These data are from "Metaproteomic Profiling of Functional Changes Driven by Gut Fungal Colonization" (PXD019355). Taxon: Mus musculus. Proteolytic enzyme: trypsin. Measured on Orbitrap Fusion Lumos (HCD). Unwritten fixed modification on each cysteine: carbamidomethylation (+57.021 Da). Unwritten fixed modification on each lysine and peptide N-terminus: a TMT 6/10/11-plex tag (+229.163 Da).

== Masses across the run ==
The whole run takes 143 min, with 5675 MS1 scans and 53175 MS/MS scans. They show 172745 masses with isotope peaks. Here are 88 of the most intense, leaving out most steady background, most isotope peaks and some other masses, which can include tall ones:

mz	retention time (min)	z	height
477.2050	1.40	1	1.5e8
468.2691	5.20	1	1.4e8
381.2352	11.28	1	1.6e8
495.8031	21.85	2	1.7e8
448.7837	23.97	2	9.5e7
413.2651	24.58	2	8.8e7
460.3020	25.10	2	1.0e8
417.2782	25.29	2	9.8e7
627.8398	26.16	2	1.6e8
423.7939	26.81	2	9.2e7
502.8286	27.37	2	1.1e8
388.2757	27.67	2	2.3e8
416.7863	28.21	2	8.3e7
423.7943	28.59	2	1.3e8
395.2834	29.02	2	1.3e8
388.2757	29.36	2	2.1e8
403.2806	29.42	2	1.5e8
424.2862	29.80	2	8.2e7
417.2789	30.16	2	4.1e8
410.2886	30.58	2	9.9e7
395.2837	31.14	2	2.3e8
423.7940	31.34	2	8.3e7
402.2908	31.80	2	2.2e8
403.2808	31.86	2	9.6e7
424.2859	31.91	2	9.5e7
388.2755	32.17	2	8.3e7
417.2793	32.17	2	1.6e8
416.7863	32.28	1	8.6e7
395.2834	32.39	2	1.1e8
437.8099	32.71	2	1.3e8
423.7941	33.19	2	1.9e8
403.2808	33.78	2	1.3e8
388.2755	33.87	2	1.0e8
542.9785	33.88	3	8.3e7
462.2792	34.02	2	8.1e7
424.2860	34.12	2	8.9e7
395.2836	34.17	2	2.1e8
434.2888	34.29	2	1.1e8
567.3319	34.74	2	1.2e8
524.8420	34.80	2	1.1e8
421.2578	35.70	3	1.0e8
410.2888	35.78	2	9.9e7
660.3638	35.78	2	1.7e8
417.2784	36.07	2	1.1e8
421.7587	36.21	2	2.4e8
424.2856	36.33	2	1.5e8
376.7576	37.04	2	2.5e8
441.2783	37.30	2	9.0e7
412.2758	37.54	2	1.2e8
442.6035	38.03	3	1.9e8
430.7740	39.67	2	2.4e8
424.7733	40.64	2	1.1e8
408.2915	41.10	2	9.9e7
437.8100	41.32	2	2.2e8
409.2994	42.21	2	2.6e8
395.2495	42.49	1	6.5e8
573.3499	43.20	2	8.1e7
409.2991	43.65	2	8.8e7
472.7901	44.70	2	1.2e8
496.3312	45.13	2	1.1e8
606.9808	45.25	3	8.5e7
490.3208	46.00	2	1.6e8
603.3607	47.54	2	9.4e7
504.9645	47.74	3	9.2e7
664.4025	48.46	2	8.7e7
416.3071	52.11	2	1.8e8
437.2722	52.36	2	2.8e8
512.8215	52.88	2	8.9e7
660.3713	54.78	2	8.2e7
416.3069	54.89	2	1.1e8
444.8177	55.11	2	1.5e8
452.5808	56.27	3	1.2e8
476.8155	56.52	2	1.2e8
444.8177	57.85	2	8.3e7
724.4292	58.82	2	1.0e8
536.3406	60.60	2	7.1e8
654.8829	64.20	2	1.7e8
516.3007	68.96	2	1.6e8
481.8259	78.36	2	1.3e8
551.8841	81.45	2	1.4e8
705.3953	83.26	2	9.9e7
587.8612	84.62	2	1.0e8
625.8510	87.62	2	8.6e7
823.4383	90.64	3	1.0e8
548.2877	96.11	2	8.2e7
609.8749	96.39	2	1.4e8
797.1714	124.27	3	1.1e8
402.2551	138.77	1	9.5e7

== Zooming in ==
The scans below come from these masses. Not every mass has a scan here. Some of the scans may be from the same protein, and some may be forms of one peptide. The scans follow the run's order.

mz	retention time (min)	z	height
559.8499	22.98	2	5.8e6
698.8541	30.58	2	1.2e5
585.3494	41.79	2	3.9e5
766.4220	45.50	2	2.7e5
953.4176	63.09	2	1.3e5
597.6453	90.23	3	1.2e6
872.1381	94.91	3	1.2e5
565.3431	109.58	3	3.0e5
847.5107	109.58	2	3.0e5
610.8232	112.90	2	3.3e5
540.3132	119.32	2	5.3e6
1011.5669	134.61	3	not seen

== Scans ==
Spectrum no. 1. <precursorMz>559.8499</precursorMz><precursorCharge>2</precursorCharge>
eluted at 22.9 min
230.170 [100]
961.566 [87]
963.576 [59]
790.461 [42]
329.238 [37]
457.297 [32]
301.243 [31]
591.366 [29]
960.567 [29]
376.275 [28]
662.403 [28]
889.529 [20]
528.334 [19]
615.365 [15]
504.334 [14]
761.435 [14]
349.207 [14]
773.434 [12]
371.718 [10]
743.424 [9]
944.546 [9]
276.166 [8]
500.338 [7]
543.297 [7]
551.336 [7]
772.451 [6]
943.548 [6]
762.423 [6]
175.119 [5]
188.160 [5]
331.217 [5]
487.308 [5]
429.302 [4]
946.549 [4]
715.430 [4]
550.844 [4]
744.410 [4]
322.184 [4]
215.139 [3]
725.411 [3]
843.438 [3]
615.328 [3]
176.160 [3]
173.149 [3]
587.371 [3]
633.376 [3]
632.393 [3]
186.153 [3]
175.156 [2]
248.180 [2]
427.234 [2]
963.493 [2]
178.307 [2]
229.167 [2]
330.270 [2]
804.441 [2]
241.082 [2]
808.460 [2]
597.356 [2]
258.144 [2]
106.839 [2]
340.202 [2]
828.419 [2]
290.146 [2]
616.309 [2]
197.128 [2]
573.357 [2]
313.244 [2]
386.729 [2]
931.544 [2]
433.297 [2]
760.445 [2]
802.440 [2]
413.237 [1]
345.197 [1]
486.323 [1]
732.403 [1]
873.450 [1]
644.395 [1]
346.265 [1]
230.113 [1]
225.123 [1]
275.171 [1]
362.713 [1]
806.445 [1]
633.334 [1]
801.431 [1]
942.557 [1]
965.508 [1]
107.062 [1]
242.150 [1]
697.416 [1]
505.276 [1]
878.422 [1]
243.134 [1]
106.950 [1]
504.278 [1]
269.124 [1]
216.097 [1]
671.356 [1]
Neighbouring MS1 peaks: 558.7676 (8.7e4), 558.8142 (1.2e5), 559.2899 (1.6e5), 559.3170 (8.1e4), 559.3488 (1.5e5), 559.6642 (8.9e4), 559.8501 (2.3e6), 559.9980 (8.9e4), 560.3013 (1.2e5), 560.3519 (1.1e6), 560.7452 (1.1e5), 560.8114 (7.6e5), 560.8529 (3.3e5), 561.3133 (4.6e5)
Ion assignments: 376.275 y1, 504.334 y2, 591.366 y3, 662.403 y4, 457.297 b3, 528.334 b4, 615.365 b5, 743.424 b6, 486.323 y2-H2O, 487.308 y2-NH3, 573.357 y3-H2O, 644.395 y4-H2O, 597.356 b5-H2O, 725.411 b6-H2O, 429.302 a3, 500.338 a4, 587.371 a5, 715.430 a6, 550.844 p-H2O 2+, 551.336 p-NH3 2+, 216.097 int. GAS, 242.150 int. LGA, 230.170 whole tag
Interpretation: GLGASQK
Posterior probability: 70%
Source protein: DCN1-like protein (Dcun1d2, G5E8Q5), if the peptide is right

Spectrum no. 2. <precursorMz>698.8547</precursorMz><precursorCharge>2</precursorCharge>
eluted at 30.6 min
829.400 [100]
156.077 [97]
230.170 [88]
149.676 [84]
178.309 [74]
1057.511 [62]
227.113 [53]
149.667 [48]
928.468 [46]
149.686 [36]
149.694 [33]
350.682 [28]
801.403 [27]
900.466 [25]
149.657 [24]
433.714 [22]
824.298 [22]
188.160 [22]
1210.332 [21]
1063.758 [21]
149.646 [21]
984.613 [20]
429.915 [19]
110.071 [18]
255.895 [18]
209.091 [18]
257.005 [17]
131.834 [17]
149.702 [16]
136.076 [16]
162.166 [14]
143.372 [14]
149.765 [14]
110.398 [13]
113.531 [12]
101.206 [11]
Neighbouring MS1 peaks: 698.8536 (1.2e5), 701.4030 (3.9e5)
Ion assignments: 156.077 y1, 227.113 y2, 829.400 b6, 928.468 b7, 1057.511 b8, 801.403 a6, 110.071 imm(H), 230.170 whole tag
Interpretation: NGGNQEVEIAH
Posterior probability: 99%
Source protein: cAMP-dependent protein kinase type II-alpha regulatory subunit (Prkar2a, P12367)

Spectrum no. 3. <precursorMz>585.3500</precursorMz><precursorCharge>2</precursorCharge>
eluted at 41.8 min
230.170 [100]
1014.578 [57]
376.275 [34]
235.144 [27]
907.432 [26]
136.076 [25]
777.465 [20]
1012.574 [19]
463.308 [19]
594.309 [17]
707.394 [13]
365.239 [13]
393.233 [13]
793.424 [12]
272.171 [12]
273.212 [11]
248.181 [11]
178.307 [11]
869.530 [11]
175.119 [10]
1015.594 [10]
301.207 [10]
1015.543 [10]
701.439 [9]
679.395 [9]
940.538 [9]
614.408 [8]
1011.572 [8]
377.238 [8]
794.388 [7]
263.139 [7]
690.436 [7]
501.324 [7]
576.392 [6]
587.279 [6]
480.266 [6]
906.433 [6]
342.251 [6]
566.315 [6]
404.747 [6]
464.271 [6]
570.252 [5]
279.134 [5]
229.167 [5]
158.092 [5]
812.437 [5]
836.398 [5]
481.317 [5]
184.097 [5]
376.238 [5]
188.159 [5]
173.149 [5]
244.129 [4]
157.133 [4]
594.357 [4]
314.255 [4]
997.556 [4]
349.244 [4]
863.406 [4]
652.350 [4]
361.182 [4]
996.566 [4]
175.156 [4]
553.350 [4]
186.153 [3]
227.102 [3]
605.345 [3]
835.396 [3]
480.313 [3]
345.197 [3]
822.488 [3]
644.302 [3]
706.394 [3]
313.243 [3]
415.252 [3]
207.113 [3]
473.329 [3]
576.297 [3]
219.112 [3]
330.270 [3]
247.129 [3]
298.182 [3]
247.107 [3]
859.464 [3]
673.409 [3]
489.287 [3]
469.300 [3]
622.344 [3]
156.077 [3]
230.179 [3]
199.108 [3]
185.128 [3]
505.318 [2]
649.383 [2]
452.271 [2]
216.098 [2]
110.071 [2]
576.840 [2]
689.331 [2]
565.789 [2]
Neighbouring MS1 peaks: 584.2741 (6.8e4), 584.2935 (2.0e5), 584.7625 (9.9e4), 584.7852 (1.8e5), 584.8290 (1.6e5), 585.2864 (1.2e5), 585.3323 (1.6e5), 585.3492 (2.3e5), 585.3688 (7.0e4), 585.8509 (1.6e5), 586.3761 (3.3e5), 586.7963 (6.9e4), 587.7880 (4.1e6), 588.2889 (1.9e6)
Ion assignments: 376.275 y1, 463.308 y2, 690.436 y5, 777.465 y6, 393.233 b1, 480.266 b2, 707.394 b5, 673.409 y5-NH3, 365.239 a1, 452.271 a2, 679.395 a5, 576.840 p-NH3 2+, 136.076 imm(Y), 230.170 whole tag
Interpretation: YSLGGSK
Posterior probability: 80%
Source protein: Keratin, type II cytoskeletal 1b (Krt77, Q6IFZ6) (or a close relative), a common contaminant, if the peptide is right

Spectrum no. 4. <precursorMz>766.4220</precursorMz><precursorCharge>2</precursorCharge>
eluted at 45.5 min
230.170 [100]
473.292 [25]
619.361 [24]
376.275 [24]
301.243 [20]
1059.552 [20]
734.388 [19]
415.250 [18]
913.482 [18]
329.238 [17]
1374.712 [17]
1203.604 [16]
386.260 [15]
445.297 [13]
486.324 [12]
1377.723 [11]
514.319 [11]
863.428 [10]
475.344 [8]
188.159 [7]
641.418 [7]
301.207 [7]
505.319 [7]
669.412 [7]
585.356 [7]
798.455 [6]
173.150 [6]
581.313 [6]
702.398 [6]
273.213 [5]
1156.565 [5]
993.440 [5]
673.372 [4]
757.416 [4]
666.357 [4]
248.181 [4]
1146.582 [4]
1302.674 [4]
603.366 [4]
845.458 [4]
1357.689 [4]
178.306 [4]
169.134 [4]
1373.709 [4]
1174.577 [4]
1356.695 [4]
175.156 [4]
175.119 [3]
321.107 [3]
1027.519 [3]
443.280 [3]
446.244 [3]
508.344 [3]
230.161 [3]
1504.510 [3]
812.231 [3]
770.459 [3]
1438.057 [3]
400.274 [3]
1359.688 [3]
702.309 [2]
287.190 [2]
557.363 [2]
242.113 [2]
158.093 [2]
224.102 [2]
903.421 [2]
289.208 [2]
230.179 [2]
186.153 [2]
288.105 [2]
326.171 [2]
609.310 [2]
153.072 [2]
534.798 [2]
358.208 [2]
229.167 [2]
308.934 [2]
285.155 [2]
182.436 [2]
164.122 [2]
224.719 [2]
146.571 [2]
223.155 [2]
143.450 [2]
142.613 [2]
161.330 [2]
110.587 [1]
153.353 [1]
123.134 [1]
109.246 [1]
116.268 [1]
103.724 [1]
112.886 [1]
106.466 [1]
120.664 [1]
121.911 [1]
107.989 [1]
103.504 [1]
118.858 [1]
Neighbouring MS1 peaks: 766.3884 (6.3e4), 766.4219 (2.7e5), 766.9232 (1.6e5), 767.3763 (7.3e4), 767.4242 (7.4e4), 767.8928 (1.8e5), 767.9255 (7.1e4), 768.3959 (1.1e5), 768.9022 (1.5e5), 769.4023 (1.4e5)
Ion assignments: 376.275 y1, 505.319 y2, 619.361 y3, 734.388 y4, 863.428 y5, 1059.552 y7, 1146.582 y8, 1203.604 y9, 329.238 b1, 386.260 b2, 473.292 b3, 669.412 b5, 798.455 b6, 913.482 b7, 1027.519 b8, 1156.565 b9, 301.243 a1, 445.297 a3, 641.418 a5, 770.459 a6, 757.416 p-H2O 2+, 224.102 int. GSP-H2O, 242.113 int. GSP, 326.171 int. PVE, 230.170 whole tag
Interpretation: VGSPVEDNEK
Posterior probability: 99%
Source protein: 26S proteasome non-ATPase regulatory subunit 4 (Psmd4, O35226)

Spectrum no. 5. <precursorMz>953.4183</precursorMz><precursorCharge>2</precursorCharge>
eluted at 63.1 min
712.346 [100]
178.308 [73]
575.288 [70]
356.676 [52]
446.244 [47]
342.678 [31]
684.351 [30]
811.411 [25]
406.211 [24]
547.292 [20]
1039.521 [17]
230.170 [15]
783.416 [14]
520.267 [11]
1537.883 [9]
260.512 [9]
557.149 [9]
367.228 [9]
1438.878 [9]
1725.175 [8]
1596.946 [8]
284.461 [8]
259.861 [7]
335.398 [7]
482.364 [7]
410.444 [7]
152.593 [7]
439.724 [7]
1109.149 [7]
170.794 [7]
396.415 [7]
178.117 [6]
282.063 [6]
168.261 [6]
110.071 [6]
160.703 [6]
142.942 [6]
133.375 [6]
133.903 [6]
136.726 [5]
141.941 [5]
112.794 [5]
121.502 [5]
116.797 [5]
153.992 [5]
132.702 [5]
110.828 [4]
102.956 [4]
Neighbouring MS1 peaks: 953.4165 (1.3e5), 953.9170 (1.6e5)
Ion assignments: 446.244 b2, 575.288 b3, 712.346 b4, 811.411 b5, 1039.521 b7, 520.267 b7 2+, 547.292 a3, 684.351 a4, 783.416 a5, 110.071 imm(H), 230.170 whole tag
Interpretation: TDEHVIDQGDDGDNF
Posterior probability: 70%
Source protein: cAMP-dependent protein kinase type II-alpha regulatory subunit (Prkar2a, P12367), if the peptide is right

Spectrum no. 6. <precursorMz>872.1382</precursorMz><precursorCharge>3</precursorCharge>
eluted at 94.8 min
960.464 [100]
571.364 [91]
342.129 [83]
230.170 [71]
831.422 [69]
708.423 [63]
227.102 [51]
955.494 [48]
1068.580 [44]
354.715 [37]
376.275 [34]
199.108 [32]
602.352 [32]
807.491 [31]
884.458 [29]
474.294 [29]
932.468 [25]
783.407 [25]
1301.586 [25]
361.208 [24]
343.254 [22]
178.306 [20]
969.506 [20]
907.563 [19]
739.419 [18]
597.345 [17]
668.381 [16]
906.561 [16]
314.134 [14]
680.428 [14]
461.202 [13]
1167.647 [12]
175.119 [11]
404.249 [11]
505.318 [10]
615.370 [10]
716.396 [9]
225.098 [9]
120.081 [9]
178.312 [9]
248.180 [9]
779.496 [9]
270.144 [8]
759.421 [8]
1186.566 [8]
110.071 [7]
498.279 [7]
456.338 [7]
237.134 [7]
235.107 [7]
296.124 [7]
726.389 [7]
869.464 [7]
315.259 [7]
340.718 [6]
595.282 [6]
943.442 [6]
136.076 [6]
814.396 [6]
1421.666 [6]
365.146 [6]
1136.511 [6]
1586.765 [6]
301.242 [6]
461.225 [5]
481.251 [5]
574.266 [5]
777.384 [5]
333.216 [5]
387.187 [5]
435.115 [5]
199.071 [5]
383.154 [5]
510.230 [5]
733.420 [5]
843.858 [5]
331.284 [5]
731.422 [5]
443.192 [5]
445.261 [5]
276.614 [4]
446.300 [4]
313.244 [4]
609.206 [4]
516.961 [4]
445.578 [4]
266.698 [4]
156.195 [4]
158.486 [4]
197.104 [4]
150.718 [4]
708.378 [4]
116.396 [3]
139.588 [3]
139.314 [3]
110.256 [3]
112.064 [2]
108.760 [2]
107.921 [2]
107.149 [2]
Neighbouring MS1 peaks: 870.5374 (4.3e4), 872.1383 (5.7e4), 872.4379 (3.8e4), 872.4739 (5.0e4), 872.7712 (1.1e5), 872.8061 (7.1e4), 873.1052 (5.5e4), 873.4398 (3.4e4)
Ion assignments: 376.275 y1, 505.318 y2, 668.381 y3, 739.419 y4, 969.506 y6, 343.254 b1, 456.338 b2, 571.364 b3, 708.423 b4, 354.715 b4 2+, 807.491 b5, 404.249 b5 2+, 906.561 b6, 361.208 y4-H2O 2+, 315.259 a1, 680.428 a4, 779.496 a5, 296.124 int. PES-H2O, 314.134 int. PES, 110.071 imm(H), 136.076 imm(Y), 230.170 whole tag
Interpretation: IIDHVVPEPESSLTEAYEK
Posterior probability: 99%
Source protein: Dihydropyrimidinase-related protein 3 (Dpysl3, Q62188)

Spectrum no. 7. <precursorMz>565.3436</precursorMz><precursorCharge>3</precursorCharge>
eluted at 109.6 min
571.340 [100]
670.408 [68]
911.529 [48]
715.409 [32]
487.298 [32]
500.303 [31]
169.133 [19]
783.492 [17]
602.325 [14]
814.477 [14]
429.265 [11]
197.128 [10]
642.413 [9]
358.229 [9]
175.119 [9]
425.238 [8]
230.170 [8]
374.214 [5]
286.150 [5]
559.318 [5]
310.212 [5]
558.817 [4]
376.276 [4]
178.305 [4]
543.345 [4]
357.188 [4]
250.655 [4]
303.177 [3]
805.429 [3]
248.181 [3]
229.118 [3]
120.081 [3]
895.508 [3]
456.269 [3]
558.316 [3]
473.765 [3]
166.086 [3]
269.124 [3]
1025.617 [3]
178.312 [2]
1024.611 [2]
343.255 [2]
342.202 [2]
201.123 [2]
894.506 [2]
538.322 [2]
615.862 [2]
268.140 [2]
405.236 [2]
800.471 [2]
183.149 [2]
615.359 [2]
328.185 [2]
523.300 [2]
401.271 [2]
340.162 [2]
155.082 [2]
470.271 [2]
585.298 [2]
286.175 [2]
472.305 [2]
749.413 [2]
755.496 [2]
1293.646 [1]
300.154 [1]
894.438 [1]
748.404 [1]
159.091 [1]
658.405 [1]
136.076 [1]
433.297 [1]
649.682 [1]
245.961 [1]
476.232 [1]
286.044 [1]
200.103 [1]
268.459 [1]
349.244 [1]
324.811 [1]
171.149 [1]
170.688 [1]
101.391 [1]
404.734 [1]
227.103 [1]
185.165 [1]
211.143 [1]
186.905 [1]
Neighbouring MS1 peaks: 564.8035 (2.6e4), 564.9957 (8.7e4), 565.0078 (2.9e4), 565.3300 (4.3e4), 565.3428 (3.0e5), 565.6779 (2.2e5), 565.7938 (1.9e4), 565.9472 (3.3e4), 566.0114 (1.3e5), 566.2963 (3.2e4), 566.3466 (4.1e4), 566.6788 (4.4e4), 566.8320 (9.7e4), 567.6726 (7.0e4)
Ion assignments: 175.119 y1, 303.177 y2, 374.214 y3, 487.298 y4, 602.325 y5, 715.409 y6, 814.477 y7, 911.529 y8, 456.269 y8 2+, 1024.611 y9, 358.229 b1, 429.265 b2, 500.303 b3, 571.340 b4, 670.408 b5, 783.492 b6, 286.150 y2-NH3, 357.188 y3-NH3, 470.271 y4-NH3, 585.298 y5-NH3, 894.506 y8-NH3, 401.271 a2, 472.305 a3, 543.345 a4, 642.413 a5, 755.496 a6, 169.133 int. PV-CO, 183.149 int. LP-CO, 197.128 int. PV, 200.103 int. AQ, 201.123 int. LD-CO, 211.143 int. LP, 229.118 int. LD, 300.154 int. DLA, 310.212 int. VLP, 328.185 int. VLD, 342.202 int. LDL, 425.238 int. PVLD, 538.322 int. PVLDL, 230.170 whole tag, 1025.617 y9 M+1
Interpretation: QAAAVLPVLDLAQR
Posterior probability: 99%
Source protein: NADH dehydrogenase [ubiquinone] flavoprotein 2, mitochondrial (Ndufv2, Q9D6J6)

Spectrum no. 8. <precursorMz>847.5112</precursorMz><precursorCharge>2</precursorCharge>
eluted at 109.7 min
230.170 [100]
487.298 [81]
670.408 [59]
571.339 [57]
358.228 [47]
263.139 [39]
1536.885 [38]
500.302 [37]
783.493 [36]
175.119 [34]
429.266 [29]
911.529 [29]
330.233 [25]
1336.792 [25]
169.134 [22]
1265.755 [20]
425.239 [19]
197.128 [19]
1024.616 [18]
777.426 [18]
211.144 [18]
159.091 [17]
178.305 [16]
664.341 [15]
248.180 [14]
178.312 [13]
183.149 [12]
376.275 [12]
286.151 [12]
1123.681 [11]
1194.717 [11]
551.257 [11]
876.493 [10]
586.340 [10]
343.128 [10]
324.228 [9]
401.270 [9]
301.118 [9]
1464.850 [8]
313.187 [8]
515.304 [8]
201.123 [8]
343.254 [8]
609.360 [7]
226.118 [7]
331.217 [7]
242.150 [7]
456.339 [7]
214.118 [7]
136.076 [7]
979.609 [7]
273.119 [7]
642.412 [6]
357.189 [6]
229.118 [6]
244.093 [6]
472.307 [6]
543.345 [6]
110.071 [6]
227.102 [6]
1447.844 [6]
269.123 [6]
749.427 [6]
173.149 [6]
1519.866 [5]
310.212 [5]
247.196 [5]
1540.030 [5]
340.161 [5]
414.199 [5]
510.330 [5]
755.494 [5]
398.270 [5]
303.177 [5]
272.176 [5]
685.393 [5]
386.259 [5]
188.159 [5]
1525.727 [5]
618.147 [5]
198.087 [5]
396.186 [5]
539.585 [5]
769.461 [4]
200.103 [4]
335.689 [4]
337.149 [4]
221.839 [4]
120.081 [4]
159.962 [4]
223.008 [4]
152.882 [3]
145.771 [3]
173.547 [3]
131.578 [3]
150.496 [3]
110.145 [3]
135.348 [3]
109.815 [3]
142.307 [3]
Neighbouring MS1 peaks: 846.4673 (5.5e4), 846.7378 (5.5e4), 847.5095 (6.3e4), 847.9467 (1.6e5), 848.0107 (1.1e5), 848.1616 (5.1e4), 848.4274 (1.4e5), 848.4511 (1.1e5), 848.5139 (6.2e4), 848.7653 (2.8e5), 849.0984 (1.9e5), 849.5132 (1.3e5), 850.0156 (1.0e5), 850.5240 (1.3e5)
The same neutral mass as scan 7, in a different charge state and at about the same time. Recurring here: that scan's b4, b5, b6, y1, y2, y4, y8 and y9.
Ion assignments: 175.119 y1, 303.177 y2, 487.298 y4, 911.529 y8, 1024.616 y9, 1123.681 y10, 1194.717 y11, 1265.755 y12, 1336.792 y13, 358.228 b1, 429.266 b2, 500.302 b3, 571.339 b4, 670.408 b5, 783.493 b6, 979.609 b8, 286.151 y2-NH3, 357.189 y3-NH3, 330.233 a1, 401.270 a2, 472.307 a3, 543.345 a4, 642.412 a5, 755.494 a6, 169.134 int. PV-CO, 183.149 int. LP-CO, 197.128 int. PV, 200.103 int. AQ, 201.123 int. LD-CO, 211.144 int. LP, 214.118 int. AAA, 229.118 int. LD, 242.150 int. AAV, 310.212 int. VLP, 313.187 int. LAQ, 425.239 int. PVLD, 609.360 int. PVLDLA, 230.170 whole tag
Interpretation: QAAAVLPVLDLAQR
Posterior probability: 99%
Source protein: NADH dehydrogenase [ubiquinone] flavoprotein 2, mitochondrial (Ndufv2, Q9D6J6)

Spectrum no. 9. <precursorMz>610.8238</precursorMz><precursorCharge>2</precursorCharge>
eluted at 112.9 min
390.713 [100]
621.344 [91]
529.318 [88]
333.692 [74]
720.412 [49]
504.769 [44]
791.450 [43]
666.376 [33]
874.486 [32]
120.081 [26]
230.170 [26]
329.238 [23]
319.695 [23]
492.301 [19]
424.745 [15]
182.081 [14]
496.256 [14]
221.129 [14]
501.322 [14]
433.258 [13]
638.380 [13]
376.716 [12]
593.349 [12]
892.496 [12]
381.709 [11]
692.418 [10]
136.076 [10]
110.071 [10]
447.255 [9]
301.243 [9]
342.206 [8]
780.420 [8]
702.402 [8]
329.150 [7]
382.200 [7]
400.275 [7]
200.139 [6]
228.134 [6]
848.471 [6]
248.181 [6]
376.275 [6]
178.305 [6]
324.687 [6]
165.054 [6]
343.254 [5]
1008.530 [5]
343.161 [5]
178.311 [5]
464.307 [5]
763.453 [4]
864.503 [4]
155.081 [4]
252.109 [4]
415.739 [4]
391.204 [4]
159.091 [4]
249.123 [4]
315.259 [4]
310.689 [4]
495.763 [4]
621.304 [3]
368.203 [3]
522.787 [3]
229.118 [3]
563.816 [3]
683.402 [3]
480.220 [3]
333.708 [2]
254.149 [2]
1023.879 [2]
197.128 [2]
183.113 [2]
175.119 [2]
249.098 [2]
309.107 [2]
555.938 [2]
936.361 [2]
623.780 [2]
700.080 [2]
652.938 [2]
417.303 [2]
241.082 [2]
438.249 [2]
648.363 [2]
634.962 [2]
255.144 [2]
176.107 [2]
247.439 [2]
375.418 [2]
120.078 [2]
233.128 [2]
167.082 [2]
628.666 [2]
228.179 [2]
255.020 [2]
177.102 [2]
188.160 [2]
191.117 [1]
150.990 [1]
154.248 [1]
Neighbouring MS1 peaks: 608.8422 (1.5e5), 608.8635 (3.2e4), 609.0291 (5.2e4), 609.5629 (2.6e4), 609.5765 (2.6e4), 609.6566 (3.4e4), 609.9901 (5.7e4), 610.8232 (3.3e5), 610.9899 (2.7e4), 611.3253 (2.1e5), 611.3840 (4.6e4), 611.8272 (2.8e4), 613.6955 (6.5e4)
Ion assignments: 182.081 y1, 329.150 y2, 329.238 b1, 492.301 b2, 621.344 b3, 720.412 b4, 791.450 b5, 892.496 b6, 702.402 b4-H2O, 874.486 b6-H2O, 301.243 a1, 464.307 a2, 593.349 a3, 692.418 a4, 763.453 a5, 864.503 a6, 120.081 imm(F), 136.076 imm(Y), 230.170 whole tag
Interpretation: VYEVATFY
Posterior probability: 99%
Source protein: NADH dehydrogenase [ubiquinone] flavoprotein 2, mitochondrial (Ndufv2, Q9D6J6)

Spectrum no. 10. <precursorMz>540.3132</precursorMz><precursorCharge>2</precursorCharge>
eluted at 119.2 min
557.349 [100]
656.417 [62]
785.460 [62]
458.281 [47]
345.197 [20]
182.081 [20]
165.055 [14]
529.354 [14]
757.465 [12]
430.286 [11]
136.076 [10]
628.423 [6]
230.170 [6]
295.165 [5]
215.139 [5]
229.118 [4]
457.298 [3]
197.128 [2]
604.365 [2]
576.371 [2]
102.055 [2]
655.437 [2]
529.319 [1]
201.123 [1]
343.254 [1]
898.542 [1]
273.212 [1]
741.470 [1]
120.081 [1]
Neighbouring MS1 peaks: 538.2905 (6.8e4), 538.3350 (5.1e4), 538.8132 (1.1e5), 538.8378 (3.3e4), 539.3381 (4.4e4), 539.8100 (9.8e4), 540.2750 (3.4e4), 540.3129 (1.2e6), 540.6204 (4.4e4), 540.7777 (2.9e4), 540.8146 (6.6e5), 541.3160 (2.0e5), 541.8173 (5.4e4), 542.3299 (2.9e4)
Ion assignments: none
Interpretation: none found

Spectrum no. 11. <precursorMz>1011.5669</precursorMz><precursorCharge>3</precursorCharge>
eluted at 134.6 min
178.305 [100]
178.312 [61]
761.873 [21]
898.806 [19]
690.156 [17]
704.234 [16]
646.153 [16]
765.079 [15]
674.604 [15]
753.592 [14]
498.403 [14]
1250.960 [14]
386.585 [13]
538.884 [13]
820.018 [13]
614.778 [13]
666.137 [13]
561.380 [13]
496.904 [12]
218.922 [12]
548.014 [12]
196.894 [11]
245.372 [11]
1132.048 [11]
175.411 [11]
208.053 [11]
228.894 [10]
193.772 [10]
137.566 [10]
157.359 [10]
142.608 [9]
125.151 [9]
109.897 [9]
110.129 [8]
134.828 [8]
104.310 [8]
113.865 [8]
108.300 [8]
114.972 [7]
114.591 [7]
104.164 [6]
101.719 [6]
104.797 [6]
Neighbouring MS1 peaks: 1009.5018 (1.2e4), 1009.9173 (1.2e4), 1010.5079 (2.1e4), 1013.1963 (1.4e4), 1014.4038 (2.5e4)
Ion assignments: none
Interpretation: unassigned

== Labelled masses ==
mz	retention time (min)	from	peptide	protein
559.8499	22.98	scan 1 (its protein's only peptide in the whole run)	GLGASQK (uncertain)	Dcun1d2, if the peptide is right (rests on one peptide)
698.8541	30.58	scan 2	NGGNQEVEIAH	Prkar2a
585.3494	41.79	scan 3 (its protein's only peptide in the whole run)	YSLGGSK (uncertain)	Krt77 (or a close relative), a contaminant, if the peptide is right (rests on one peptide)
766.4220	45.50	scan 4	VGSPVEDNEK	Psmd4
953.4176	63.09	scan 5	TDEHVIDQGDDGDNF (uncertain)	Prkar2a, if the peptide is right
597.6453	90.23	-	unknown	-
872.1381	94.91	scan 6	IIDHVVPEPESSLTEAYEK	Dpysl3
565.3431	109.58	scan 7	QAAAVLPVLDLAQR	Ndufv2
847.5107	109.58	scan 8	QAAAVLPVLDLAQR	Ndufv2
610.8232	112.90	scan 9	VYEVATFY	Ndufv2
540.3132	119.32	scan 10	unknown	-
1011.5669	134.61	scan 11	unknown	-

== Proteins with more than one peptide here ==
- Scans 7, 8 and 9: 2 peptides of NADH dehydrogenase [ubiquinone] flavoprotein 2, mitochondrial (Ndufv2, Q9D6J6). These scans cover residues 74-87 and 111-118 of its 248 residues.